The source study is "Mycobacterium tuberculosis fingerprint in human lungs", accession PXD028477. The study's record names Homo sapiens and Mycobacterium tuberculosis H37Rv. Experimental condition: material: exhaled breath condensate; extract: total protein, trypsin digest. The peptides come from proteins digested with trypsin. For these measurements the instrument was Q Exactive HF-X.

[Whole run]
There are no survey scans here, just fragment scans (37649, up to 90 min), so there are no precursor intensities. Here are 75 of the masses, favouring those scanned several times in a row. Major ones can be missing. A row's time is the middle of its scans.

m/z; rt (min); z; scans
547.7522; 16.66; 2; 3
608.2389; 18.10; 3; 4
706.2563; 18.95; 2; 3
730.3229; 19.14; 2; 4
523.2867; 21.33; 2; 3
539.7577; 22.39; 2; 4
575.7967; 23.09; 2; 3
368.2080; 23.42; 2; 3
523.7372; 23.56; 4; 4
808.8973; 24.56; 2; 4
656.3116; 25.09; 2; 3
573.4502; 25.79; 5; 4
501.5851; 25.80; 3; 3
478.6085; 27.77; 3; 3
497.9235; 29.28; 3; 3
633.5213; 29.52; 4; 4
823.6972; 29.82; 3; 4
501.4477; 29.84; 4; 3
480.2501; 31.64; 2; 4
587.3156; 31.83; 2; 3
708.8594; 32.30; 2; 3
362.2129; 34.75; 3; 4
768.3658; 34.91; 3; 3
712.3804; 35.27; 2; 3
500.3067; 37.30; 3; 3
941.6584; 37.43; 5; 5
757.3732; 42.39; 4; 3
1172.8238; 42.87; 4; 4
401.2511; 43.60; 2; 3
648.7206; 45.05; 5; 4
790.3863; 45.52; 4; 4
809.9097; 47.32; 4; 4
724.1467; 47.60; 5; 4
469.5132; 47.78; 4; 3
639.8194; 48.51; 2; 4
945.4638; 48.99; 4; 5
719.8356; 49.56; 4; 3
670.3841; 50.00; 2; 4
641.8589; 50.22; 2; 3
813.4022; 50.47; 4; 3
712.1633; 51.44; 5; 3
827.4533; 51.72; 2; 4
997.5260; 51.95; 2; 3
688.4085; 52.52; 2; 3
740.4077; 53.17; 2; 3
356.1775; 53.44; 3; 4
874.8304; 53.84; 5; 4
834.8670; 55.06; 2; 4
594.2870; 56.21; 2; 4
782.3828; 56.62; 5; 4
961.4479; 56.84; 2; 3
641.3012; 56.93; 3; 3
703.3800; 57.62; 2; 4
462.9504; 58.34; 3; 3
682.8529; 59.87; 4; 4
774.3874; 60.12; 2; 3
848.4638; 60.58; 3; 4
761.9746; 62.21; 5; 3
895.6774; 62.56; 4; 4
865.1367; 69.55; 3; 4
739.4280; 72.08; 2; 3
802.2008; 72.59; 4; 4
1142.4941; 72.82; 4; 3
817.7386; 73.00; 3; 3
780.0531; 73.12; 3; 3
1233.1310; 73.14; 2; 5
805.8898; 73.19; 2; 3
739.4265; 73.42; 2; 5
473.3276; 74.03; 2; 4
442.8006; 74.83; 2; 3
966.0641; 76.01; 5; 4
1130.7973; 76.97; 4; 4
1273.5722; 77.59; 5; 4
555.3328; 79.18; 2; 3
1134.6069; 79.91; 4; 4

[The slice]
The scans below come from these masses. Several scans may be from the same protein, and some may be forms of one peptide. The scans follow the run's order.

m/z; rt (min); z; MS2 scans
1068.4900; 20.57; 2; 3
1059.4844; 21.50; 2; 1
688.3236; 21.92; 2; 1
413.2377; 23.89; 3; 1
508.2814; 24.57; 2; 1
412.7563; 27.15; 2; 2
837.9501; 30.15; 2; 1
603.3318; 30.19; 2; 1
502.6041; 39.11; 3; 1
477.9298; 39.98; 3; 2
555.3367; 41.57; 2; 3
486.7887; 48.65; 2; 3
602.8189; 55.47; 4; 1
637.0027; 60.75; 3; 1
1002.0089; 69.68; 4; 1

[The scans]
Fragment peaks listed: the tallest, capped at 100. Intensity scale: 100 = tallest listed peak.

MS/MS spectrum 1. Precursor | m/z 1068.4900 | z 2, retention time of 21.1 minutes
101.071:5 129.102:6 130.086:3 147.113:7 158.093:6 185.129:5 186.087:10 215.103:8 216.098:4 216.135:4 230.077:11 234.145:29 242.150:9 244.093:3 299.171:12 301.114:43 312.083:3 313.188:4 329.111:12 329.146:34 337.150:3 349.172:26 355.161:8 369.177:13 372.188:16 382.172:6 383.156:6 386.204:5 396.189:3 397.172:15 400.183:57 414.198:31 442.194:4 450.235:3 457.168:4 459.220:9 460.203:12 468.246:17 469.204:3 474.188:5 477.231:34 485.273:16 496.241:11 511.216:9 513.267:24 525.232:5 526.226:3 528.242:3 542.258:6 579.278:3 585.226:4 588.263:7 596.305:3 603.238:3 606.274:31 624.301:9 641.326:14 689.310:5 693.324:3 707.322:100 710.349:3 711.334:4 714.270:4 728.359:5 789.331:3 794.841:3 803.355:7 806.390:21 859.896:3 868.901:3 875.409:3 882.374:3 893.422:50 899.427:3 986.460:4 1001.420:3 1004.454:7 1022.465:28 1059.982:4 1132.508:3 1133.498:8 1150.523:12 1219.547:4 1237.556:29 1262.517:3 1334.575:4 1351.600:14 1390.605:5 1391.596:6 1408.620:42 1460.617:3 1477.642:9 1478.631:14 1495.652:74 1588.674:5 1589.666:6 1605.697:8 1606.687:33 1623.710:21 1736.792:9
Top candidate: VDNALQSGNSQESVTEQDSK - 0.99
Protein: Immunoglobulin kappa light chain (P0DOX7) (or a close relative)
Assignments:
101.071  Imm-Q
129.102  y1-H2O
130.086  y1-NH3
147.113  y1
158.093  int NA-CO
185.129  int AL
186.087  int NA
215.103  b2
216.098  int QS
216.135  y2-H2O
230.077  int DN
234.145  y2
242.150  int LQ
244.093  int QD
299.171  int NAL
301.114  int DNA
313.188  int ALQ
329.146  b3
349.172  y3
372.188  a4
382.172  b4-H2O
383.156  b4-NH3
386.204  int LQSG
400.183  b4
414.198  int DNAL
459.220  y4-H2O
460.203  y4-NH3
477.231  y4
485.273  a5
496.241  b5-NH3
513.267  b5
588.263  y5-H2O
606.274  y5
624.301  b6-NH3
641.326  b6
689.310  y6-H2O
707.322  y6
710.349  b7-H2O
711.334  b7-NH3
728.359  b7
803.355  y15-H2O++
806.390  y7
859.896  y16-H2O++
868.901  y16++
875.409  y8-H2O
893.422  y8
899.427  b9
986.460  b10
1004.454  y9-H2O
1022.465  y9
1059.982  prec-NH3++
1132.508  y10-H2O
1133.498  y10-NH3
1150.523  y10
1219.547  y11-H2O
1237.556  y11
1334.575  y12-NH3
1351.600  y12
1390.605  y13-H2O
1391.596  y13-NH3
1408.620  y13
1477.642  y14-H2O
1478.631  y14-NH3
1495.652  y14
1605.697  y15-H2O
1606.687  y15-NH3
1623.710  y15
1736.792  y16

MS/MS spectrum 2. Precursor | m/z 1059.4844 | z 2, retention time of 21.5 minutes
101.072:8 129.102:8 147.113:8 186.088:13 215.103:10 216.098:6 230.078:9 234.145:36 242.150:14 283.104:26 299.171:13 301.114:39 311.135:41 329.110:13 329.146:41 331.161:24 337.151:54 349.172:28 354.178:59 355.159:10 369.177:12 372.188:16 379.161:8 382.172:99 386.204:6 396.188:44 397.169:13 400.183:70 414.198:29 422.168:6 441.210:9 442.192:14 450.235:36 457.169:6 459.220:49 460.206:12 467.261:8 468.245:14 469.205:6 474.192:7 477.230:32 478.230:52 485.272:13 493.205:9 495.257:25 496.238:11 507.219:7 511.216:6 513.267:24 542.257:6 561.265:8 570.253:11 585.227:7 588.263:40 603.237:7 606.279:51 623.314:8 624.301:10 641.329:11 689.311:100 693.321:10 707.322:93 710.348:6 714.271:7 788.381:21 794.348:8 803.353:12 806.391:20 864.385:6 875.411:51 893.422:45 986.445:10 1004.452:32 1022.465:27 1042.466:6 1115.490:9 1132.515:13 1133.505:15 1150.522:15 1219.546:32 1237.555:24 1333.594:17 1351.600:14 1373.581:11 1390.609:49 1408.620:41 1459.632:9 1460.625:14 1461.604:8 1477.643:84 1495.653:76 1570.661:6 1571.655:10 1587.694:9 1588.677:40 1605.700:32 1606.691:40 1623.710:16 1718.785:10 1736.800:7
Relative to scan 1, this peptide measures about 18.01 Da lighter. The peaks in common include scan 1's y6, y7, y8, y9, y10, y11, y12 and y13. Shifted by that mass: that scan's b7 to 710.348, y14 to 1477.643, y15 to 1605.700, y16 to 1718.785.
Top candidate: VDNALQS(-h2o)GNSQESVTEQDSK - 0.85
Protein: Immunoglobulin kappa light chain (P0DOX7) (or a close relative)
Assignments:
101.072  Imm-Q
129.102  y1-H2O
147.113  y1
186.088  int NA
215.103  b2
216.098  int SQ
230.078  int DN
234.145  y2
242.150  int LQ
299.171  int NAL
301.114  int DNA
311.135  b3-H2O
329.146  b3
331.161  y3-H2O
349.172  y3
372.188  a4
382.172  b4-H2O
400.183  b4
414.198  int DNAL
459.220  y4-H2O
460.206  y4-NH3
477.230  y4
485.272  a5
495.257  b5-H2O
496.238  b5-NH3
513.267  b5
588.263  y5-H2O
606.279  y5
623.314  b6-H2O
624.301  b6-NH3
641.329  b6
689.311  y6-H2O
693.321  b7-NH3
707.322  y6
710.348  b7
788.381  y7-H2O
794.348  y15-H2O++
803.353  y15++
806.391  y7
864.385  b9-NH3
875.411  y8-H2O
893.422  y8
1004.452  y9-H2O
1022.465  y9
1132.515  y10-H2O
1133.505  y10-NH3
1150.522  y10
1219.546  y11-H2O
1237.555  y11
1333.594  y12-H2O
1351.600  y12
1390.609  y13-H2O
1408.620  y13
1459.632  y14-H2O
1460.625  y14-NH3
1477.643  y14
1587.694  y15-H2O
1588.677  y15-NH3
1605.700  y15
1606.691  y15 isotope
1718.785  y16

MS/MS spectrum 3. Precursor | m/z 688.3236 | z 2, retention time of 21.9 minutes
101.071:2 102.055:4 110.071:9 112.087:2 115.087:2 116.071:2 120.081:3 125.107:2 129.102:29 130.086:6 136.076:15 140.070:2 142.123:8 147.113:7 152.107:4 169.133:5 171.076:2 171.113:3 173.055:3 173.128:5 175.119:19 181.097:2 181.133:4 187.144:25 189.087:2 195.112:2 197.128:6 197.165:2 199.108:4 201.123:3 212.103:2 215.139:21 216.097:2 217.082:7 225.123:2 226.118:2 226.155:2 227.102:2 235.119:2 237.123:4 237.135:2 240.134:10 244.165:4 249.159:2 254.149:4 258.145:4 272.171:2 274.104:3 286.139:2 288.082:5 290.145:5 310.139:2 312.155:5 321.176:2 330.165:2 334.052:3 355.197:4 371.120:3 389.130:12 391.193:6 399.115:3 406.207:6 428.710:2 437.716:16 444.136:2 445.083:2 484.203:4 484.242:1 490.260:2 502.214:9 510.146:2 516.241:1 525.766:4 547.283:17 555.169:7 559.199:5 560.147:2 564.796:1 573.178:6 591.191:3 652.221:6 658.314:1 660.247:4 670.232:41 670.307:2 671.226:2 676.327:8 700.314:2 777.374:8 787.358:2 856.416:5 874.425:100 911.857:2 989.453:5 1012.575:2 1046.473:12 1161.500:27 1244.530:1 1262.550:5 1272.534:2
Top candidate: LTDGDPTEGVTDR - 0.99
Protein: Inter-alpha-trypsin inhibitor heavy chain H1 (ITIH1, P19827)
Assignments:
102.055  Imm-E
112.087  Imm-R-NH3
171.113  int PT-CO
173.055  int DG
173.128  int VT-CO
175.119  y1
181.097  int PT-H2O
187.144  a2
189.087  int TD-CO
197.128  b2-H2O
199.108  int PT
201.123  int VT
215.139  b2
217.082  int TD
240.134  int GVT-H2O
258.145  int GVT
274.104  int TDG
286.139  int EGV
288.082  int DGD
290.145  y2
312.155  b3-H2O
330.165  b3
389.130  int TDGD
391.193  y3
428.710  y8-H2O++
437.716  y8++
484.203  b5-H2O
484.242  int PTEGV
490.260  y4
502.214  b5
547.283  y5
658.314  y6-H2O
676.327  y6
700.314  b7
777.374  y7
856.416  y8-H2O
874.425  y8
989.453  y9
1046.473  y10
1161.500  y11
1244.530  y12-H2O
1262.550  y12

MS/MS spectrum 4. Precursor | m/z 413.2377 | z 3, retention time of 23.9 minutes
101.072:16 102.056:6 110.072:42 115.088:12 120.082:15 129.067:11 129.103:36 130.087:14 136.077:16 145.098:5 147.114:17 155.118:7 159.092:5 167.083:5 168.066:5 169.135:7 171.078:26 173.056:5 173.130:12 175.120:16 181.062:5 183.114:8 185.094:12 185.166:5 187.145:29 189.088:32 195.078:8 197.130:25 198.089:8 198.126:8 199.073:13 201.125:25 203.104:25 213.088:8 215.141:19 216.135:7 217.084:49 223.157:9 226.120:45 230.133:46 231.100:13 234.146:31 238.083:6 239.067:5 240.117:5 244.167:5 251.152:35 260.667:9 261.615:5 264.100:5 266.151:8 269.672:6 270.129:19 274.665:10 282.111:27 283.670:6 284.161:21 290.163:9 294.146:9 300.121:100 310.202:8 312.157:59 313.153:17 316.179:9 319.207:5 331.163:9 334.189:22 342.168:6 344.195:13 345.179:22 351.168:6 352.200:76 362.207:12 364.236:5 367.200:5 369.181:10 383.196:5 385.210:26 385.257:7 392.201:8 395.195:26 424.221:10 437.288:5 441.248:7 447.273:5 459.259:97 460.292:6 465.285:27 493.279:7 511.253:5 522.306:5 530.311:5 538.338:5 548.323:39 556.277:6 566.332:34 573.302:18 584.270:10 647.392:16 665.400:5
Top candidate: TIHLTVNPQSK - 0.99
Protein: Inter-alpha-trypsin inhibitor heavy chain H1 (ITIH1, P19827)
Assignments:
101.072  Imm-Q
110.072  Imm-H
129.103  y1-H2O
130.087  y1-NH3
147.114  y1
187.145  a2
197.130  b2-H2O
215.141  b2
216.135  y2-H2O
230.133  y4++
234.146  y2
274.665  b5-H2O++
283.670  b5++
313.153  int PQS
334.189  b3-H2O
344.195  y3-H2O
345.179  y3-NH3
352.200  b3
362.207  y3
364.236  int IHL
437.288  a4
441.248  y4-H2O
447.273  b4-H2O
459.259  y4
465.285  b4
538.338  a5
548.323  b5-H2O
556.277  y5-NH3
566.332  b5
573.302  y5
647.392  b6-H2O
665.400  b6

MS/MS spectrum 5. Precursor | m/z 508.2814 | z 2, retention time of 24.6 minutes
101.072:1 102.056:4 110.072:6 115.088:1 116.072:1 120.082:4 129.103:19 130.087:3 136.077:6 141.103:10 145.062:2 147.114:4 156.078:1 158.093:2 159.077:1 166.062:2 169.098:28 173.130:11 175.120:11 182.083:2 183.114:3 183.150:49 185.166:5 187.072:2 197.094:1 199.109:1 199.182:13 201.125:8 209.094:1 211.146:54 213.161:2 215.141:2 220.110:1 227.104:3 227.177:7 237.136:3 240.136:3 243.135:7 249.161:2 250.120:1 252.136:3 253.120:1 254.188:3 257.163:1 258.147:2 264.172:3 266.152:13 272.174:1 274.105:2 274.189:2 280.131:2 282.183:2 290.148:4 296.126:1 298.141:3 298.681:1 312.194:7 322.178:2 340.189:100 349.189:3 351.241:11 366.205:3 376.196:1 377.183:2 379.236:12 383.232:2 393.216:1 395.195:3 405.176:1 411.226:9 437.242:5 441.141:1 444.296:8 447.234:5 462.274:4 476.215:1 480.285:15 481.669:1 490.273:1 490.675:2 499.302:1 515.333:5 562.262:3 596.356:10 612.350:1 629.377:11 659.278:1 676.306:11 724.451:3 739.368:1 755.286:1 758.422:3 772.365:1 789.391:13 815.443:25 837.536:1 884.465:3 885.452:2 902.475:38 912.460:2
Top candidate: ISGENAGLVR - 0.99
Protein: Inter-alpha-trypsin inhibitor heavy chain H1 (ITIH1, P19827)
Assignments:
102.056  Imm-E
158.093  y1-NH3
173.130  a2
175.120  y1
183.114  b2-H2O
201.125  b2
240.136  b3-H2O
257.163  y2-NH3
258.147  b3
274.105  int SGE
274.189  y2
444.296  y4
515.333  y5
612.350  y6-NH3
629.377  y6
758.422  y7
815.443  y8
884.465  y9-H2O
885.452  y9-NH3
902.475  y9

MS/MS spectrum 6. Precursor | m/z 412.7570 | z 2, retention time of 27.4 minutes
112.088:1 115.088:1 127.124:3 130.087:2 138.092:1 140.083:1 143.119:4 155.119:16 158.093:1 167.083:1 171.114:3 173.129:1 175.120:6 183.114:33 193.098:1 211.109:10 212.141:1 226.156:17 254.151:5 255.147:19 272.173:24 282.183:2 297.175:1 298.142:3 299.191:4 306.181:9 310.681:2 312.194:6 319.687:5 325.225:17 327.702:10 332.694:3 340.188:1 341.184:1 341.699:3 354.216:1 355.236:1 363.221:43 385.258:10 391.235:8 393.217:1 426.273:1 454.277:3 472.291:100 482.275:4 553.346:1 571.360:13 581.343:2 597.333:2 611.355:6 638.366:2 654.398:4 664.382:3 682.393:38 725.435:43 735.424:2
Top candidate: RPSVLPR - 0.65
Protein: Uncharacterized protein (ERS027646_03700, A0A655ARH3, Mycobacterium tuberculosis), if the peptide is right
Assignments:
112.088  Imm-R-NH3
158.093  y1-NH3
175.120  y1
255.147  y2-NH3
272.173  y2
385.258  y3
553.346  b5
571.360  y5

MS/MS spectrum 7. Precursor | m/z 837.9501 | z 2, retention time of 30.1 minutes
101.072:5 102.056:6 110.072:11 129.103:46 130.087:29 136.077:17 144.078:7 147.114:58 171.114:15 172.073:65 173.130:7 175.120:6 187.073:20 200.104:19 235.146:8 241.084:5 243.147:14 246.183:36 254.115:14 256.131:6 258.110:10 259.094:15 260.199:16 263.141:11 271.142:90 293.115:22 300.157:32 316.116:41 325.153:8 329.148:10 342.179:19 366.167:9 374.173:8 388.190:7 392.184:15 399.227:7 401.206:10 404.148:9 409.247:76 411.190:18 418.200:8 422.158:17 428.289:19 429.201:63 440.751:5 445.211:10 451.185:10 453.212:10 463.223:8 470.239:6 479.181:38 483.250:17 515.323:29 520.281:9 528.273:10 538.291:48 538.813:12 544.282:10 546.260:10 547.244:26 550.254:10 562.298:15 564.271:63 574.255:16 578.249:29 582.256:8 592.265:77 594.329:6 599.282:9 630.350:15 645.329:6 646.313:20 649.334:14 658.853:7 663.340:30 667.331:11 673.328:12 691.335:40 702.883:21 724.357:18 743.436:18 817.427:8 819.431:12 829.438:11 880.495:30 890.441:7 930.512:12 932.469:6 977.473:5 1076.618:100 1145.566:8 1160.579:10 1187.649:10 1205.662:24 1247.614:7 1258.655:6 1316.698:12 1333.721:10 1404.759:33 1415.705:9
Top candidate: NGVAQEPVHLDSPAIK - 0.99
Protein: Alpha-1B-glycoprotein (A1BG, P04217)
Assignments:
101.072  Imm-Q
102.056  Imm-E
110.072  Imm-H
129.103  y1-H2O
130.087  y1-NH3
144.078  a2
147.114  y1
172.073  b2
243.147  a3
254.115  b3-NH3
256.131  int SPA
260.199  y2
271.142  b3
325.153  b4-NH3
329.148  int AQE
342.179  b4
428.289  y4
440.751  y8++
453.212  b5-NH3
470.239  b5
515.323  y5
538.813  y10++
582.256  b6-NH3
594.329  y11-H2O++
599.282  b6
630.350  y6
649.334  int PVHLDS
658.853  y12-NH3++
702.883  y13++
743.436  y7
829.438  prec-NH3++
880.495  y8
932.469  b9
1076.618  y10
1160.579  b11
1187.649  y11-H2O
1205.662  y11
1247.614  b12
1316.698  y12-NH3
1333.721  y12
1404.759  y13
1415.705  b14

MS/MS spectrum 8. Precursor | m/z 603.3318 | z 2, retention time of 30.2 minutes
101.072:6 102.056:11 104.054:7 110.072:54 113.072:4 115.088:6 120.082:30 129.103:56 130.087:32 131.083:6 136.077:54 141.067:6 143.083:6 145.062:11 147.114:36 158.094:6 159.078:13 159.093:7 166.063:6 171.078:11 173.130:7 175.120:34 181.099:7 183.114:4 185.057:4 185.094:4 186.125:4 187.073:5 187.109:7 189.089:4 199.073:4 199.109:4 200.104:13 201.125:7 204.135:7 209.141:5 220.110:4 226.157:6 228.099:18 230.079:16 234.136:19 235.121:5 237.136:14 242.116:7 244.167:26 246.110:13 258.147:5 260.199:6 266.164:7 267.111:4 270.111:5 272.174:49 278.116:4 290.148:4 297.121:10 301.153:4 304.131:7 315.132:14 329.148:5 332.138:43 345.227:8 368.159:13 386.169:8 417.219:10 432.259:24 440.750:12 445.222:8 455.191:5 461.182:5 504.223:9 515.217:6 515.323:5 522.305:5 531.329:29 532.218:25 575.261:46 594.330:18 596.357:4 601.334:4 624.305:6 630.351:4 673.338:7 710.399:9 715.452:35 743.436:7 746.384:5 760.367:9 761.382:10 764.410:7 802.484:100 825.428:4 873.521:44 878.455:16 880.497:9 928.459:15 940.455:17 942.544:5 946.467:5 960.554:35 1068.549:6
Compared with scan 7, this peptide measures about 469.24 Da lighter. Shared peaks include scan 7's y1, y2, y5, y6, y7, y8 and y8++. Shifted by that mass: that scan's b14 to 946.467 (b9 here).
Top candidate: EPVHLDSPAIK - 0.90
Protein: Alpha-1B-glycoprotein (A1BG, P04217)
Assignments:
102.056  a1
110.072  Imm-H
129.103  y1-H2O
130.087  y1-NH3
147.114  y1
199.109  a2
260.199  y2
440.750  y8++
445.222  b4-H2O
515.323  y5
594.330  prec-H2O++
630.351  y6
673.338  b6-H2O
743.436  y7
760.367  b7-H2O
880.497  y8
928.459  b9-H2O
946.467  b9

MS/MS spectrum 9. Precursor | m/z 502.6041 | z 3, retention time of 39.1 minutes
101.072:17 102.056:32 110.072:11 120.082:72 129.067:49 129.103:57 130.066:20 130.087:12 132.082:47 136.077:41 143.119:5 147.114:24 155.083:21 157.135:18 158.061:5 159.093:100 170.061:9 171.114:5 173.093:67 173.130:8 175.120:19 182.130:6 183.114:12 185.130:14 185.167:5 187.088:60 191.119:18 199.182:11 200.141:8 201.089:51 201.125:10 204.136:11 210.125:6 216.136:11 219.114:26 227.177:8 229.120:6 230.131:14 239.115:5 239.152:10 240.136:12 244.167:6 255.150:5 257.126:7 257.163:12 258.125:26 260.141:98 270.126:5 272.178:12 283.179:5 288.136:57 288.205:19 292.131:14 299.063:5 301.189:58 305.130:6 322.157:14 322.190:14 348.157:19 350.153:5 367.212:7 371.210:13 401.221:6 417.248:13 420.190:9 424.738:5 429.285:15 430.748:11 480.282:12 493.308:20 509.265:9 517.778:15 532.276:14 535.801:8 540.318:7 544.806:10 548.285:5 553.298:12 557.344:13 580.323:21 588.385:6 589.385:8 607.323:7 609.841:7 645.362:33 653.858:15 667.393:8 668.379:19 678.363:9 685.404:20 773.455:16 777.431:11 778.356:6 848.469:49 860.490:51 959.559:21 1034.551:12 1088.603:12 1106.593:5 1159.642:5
Top candidate: TWLAWYQQKPGK - 0.99
Protein: Immunoglobulin kappa light chain (P0DOX7)
Assignments:
101.072  Imm-Q
129.103  y1-H2O
130.087  y1-NH3
136.077  Imm-Y
147.114  y1
159.093  Imm-W
204.136  y2
260.141  a2
270.126  b2-H2O
283.179  y3-H2O
288.136  b2
301.189  y3
371.210  int WLA
401.221  b3
420.190  int YQQ
424.738  y7++
429.285  y4
509.265  y8-NH3++
517.778  y8++
540.318  y5-NH3
548.285  int YQQK
553.298  y9++
557.344  y5
609.841  y10++
668.379  y6-NH3
685.404  y6
848.469  y7
1034.551  y8

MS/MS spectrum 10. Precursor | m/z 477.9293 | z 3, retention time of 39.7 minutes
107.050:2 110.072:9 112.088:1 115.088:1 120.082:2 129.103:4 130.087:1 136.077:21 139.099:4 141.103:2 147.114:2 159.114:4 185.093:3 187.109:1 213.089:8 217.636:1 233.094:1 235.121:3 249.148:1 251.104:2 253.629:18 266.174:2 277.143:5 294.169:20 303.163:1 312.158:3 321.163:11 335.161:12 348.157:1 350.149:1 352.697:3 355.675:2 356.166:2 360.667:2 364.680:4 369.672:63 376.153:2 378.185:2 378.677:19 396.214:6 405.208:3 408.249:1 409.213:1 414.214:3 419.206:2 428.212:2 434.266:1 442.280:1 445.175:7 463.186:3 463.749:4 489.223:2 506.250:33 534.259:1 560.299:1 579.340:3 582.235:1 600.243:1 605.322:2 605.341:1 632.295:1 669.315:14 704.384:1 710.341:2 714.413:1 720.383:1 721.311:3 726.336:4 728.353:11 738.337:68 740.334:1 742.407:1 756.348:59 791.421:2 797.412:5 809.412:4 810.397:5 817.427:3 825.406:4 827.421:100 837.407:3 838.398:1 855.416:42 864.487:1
Top candidate: IEANVNSVVTEEK - 0.90
Protein: Biorientation of chromosomes in cell division protein 1-like 1 (BOD1L1, Q8NFC6)
Assignments:
129.103  y1-H2O
130.087  y1-NH3
147.114  y1
253.629  y4++
303.163  y5++
352.697  y6++
396.214  y7++
428.212  b4
489.223  y4-NH3
506.250  y4
605.322  y5
704.384  y6
728.353  b7
791.421  y7
809.412  b8-H2O
810.397  b8-NH3
827.421  b8

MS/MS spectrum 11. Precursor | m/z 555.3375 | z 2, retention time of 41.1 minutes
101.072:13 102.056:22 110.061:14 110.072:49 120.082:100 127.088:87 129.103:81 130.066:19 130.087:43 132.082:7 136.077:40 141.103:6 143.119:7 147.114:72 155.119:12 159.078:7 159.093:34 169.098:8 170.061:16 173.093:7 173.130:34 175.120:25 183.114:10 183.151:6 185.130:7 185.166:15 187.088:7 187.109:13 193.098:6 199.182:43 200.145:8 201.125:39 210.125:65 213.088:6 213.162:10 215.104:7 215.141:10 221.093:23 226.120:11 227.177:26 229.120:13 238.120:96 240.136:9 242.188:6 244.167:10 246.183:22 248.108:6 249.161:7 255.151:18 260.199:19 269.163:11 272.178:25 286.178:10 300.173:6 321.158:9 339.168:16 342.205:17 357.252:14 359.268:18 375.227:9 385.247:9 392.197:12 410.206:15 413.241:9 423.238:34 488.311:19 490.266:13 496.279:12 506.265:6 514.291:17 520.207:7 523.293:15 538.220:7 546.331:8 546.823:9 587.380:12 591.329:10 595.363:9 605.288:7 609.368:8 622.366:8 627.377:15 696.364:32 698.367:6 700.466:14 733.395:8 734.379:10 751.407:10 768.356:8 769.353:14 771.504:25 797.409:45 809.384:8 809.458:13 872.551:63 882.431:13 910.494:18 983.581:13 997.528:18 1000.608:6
Top candidate: SHGKIVELVK - 0.85
Assignments:
102.056  Imm-E
110.072  Imm-H
129.103  y1-H2O
130.087  y1-NH3
147.114  y1
246.183  y2
359.268  y3
488.311  y4
546.331  prec-H2O++
546.823  prec-NH3++
587.380  y5
622.366  b6
700.466  y6
751.407  b7

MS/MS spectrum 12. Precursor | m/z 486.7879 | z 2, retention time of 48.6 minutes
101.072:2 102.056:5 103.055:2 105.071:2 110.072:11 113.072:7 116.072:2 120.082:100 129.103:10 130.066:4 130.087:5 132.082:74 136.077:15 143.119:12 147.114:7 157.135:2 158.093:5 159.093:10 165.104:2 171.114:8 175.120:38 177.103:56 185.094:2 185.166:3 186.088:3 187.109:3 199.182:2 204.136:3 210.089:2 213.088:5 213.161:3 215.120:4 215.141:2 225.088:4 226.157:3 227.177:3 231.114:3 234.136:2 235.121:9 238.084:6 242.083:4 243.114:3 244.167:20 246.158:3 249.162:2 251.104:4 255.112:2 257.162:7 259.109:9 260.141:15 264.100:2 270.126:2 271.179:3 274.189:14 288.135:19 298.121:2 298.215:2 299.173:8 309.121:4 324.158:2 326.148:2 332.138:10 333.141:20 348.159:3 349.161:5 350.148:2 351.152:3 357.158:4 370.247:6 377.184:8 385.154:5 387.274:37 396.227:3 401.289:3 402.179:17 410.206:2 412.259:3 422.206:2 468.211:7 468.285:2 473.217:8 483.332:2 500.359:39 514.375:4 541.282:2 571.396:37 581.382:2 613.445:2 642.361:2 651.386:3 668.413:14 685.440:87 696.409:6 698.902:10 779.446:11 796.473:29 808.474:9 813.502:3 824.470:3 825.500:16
Top candidate: TWNAVLLR - 0.99
Protein: UDP-glucose 4-epimerase (GALE, Q14376)
Assignments:
158.093  y1-NH3
159.093  Imm-W
175.120  y1
260.141  a2
270.126  b2-H2O
271.179  y2-NH3
288.135  b2
385.154  b3-NH3
401.289  y3
402.179  b3
473.217  b4
483.332  y4-NH3
500.359  y4
571.396  y5
668.413  y6-NH3
685.440  y6

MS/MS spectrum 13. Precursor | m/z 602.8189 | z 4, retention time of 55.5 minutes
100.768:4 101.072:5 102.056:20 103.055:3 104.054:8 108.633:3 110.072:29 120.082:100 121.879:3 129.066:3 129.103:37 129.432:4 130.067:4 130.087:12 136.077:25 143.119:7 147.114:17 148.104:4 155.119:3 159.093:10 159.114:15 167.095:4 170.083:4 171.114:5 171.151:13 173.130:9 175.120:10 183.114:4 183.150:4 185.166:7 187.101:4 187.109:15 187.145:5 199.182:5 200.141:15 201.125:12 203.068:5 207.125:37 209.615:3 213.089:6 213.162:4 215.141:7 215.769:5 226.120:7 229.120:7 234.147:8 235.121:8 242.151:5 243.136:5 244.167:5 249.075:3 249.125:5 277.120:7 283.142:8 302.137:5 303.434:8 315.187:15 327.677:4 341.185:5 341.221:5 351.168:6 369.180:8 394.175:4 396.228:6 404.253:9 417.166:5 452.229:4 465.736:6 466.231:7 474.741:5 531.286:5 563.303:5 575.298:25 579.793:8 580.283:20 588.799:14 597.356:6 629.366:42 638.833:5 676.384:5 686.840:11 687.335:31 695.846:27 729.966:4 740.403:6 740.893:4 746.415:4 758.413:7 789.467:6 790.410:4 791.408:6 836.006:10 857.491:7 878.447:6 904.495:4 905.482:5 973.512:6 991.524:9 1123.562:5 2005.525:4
Top candidate: QLVH(cam)HFEIDVDIFEPQGISK - 0.35; else QLVHH(cam)FEIDVDIFEPQGISK - 0.35; else QLVHHFE(cam)IDVDIFEPQGISK - 0.05
Localization is not certain.
Protein: Inter-alpha-trypsin inhibitor heavy chain H1 (ITIH1, P19827), if the peptide is right
Assignments under the best match:
101.072  a1
102.056  Imm-E
110.072  Imm-H
120.082  Imm-F
129.103  y1-H2O
130.087  y1-NH3
143.119  int GI-CO
147.114  y1
171.114  int GI
173.130  int IS-CO
183.114  int IS-H2O
185.166  int LV-CO
201.125  int IS
213.162  int LV
215.141  int EI-CO
226.120  int PQ
229.120  int ID
234.147  y2
242.151  b2
243.136  int EI
249.125  int FE-CO
277.120  int FE
283.142  int PQG
315.187  y6++
327.677  b5-H2O++
341.221  b3
396.228  int PQGI
404.253  y4
465.736  b7-H2O++
466.231  b7-NH3++
474.741  b7++
531.286  b8++
579.793  b9-H2O++
580.283  b9-NH3++
588.799  b9++
629.366  y6
686.840  b11-H2O++
687.335  b11-NH3++
695.846  b11++
740.403  y7-H2O
758.413  y7
905.482  y8

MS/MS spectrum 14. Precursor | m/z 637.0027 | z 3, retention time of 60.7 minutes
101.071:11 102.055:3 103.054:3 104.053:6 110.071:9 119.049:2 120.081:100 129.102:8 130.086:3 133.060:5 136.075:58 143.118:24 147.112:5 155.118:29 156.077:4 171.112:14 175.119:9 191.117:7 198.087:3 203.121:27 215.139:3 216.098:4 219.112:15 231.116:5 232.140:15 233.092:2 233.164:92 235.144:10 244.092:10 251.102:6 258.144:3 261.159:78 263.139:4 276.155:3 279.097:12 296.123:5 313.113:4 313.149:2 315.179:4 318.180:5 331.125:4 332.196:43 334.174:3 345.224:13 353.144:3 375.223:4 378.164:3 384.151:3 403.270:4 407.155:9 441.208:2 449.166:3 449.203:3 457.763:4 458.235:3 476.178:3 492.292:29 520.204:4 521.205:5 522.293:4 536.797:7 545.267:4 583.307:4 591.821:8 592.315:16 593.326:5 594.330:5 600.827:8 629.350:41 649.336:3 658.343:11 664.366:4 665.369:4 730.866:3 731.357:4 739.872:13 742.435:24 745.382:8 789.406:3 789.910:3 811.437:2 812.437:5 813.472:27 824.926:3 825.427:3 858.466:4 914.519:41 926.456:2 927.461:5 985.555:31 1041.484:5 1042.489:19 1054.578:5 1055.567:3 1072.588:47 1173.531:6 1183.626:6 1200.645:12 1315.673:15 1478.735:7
Top candidate: LFAVYDQSATALHFLGR - 0.99
Protein: Angiotensinogen (AGT, P01019)
Assignments:
101.071  Imm-Q
110.071  Imm-H
120.081  Imm-F
136.075  Imm-Y
143.118  int AV-CO
171.112  int AV
175.119  y1
191.117  int FA-CO
198.087  int QS-H2O
216.098  int QS
219.112  int FA
232.140  y2
233.164  a2
235.144  int VY-CO
244.092  int DQ
251.102  int YD-CO
261.159  b2
263.139  int VY
279.097  int YD
313.113  int DQS-H2O
315.179  y5++
318.180  int FAV
331.125  int DQS
332.196  b3
334.174  int AVY
345.224  y3
378.164  int VYD
407.155  int YDQ
449.203  int AVYD
457.763  y8++
492.292  y4
536.797  y10++
591.821  y11-H2O++
592.315  y11-NH3++
594.330  b5
600.827  y11++
629.350  y5
649.336  y12-H2O++
658.343  y12++
730.866  y13-H2O++
731.357  y13-NH3++
739.872  y13++
742.435  y6
789.406  y14++
789.910  y14++ isotope
813.472  y7
824.926  y15++
825.427  y15++ isotope
914.519  y8
985.555  y9
1054.578  y10-H2O
1055.567  y10-NH3
1072.588  y10
1183.626  y11-NH3
1200.645  y11
1315.673  y12
1478.735  y13

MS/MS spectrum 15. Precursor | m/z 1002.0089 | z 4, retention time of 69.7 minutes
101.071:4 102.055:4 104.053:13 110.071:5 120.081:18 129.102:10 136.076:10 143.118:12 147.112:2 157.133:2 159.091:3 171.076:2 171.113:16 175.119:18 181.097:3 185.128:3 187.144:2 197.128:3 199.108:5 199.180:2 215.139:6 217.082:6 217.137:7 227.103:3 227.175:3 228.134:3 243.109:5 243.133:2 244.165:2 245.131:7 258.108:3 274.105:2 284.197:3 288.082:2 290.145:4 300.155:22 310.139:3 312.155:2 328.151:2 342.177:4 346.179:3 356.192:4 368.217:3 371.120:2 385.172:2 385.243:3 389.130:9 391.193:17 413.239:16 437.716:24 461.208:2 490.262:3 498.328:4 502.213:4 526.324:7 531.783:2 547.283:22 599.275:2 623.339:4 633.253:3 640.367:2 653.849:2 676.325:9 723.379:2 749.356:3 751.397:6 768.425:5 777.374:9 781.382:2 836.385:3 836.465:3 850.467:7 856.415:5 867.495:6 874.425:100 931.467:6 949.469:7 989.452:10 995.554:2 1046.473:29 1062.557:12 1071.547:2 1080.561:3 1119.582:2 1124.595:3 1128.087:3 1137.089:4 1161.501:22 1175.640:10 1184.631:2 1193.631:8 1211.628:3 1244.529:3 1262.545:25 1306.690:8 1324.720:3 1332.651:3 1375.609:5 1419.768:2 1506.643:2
Relative to scan 3, the neutral mass is about 2629.37 Da heavier. Shared peaks include scan 3's y6, y7, y8, y8++, y9, y10, y11 and y12.
Top candidate: GIEILNQVQESLPELSNHASILIMLTDGDPTEGVTDR - 0.99
Protein: Inter-alpha-trypsin inhibitor heavy chain H1 (ITIH1, P19827)
Assignments:
101.071  Imm-Q
102.055  Imm-E
104.053  Imm-M
110.071  Imm-H
143.118  a2
171.113  b2
175.119  y1
181.097  int PT-H2O
187.144  int LT-CO
197.128  int LT-H2O
199.108  int PT
199.180  int IL-CO
215.139  int LT
217.082  int ES
217.137  int IM-CO
227.103  int PE
227.175  int IL
228.134  int LN
243.109  int NQ
243.133  int IE
245.131  int IM
258.108  int QE
274.105  int TDG
288.082  int DGD
290.145  y2
300.155  b3
310.139  int PTE-H2O
328.151  int PTE
342.177  int NQV
346.179  int MLT
356.192  int LNQ
385.172  int PTEG
385.243  a4
389.130  int TDGD
391.193  y3
413.239  b4
437.716  y8++
461.208  int MLTD
490.262  y4
498.328  a5
526.324  b5
547.283  y5
623.339  b6-NH3
640.367  b6
676.325  y6
751.397  b7-NH3
768.425  b7
777.374  y7
781.382  y22+++
850.467  b8-NH3
856.415  y8-H2O
867.495  b8
874.425  y8
989.452  y9
995.554  b9
1046.473  y10
1071.547  b20-H2O++
1124.595  b10
1128.087  b21-H2O++
1137.089  b21++
1161.501  y11
1184.631  b22-H2O++
1193.631  b22++
1211.628  b11
1244.529  y12-H2O
1262.545  y12
1306.690  b12-H2O
1324.720  b12
1332.651  y25-NH3++

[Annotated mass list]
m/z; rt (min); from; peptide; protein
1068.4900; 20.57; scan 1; VDNALQSGNSQESVTEQDSK; Immunoglobulin kappa light chain (P0DOX7) (or a close relative)
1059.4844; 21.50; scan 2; VDNALQS(-h2o)GNSQESVTEQDSK; Immunoglobulin kappa light chain (P0DOX7) (or a close relative)
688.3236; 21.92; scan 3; LTDGDPTEGVTDR; ITIH1
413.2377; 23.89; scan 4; TIHLTVNPQSK; ITIH1
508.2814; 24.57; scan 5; ISGENAGLVR; ITIH1
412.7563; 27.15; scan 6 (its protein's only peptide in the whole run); RPSVLPR (uncertain); Uncharacterized protein (A0A655ARH3), if the peptide is right (rests on one peptide)
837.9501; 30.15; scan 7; NGVAQEPVHLDSPAIK; A1BG
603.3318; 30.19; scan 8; EPVHLDSPAIK; A1BG
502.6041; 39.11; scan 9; TWLAWYQQKPGK; Immunoglobulin kappa light chain (P0DOX7)
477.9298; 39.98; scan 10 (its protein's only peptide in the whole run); IEANVNSVVTEEK; BOD1L1 (rests on one peptide)
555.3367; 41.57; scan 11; SHGKIVELVK; -
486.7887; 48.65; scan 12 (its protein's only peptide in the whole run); TWNAVLLR; GALE (rests on one peptide)
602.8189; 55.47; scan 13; QLVH(cam)HFEIDVDIFEPQGISK (only a guess); ITIH1, if the peptide is right
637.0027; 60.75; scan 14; LFAVYDQSATALHFLGR; AGT
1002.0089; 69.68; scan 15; GIEILNQVQESLPELSNHASILIMLTDGDPTEGVTDR; ITIH1

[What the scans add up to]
- Scans 1, 2 and 9: 2 peptides of Immunoglobulin kappa light chain (P0DOX7). These scans cover residues 31-42 and 150-169 of its 214 residues. 1 of the peptides could also come from a close relative.
- Scans 3, 4, 5 and 15: 4 peptides of Inter-alpha-trypsin inhibitor heavy chain H1 (ITIH1, P19827). These scans cover residues 128-137, 147-157 and 377-413 of its 911 residues. Scan 13 may belong here too.
- Scans 7 and 8: 2 peptides of Alpha-1B-glycoprotein (A1BG, P04217). These scans cover residues 63-78 of its 495 residues.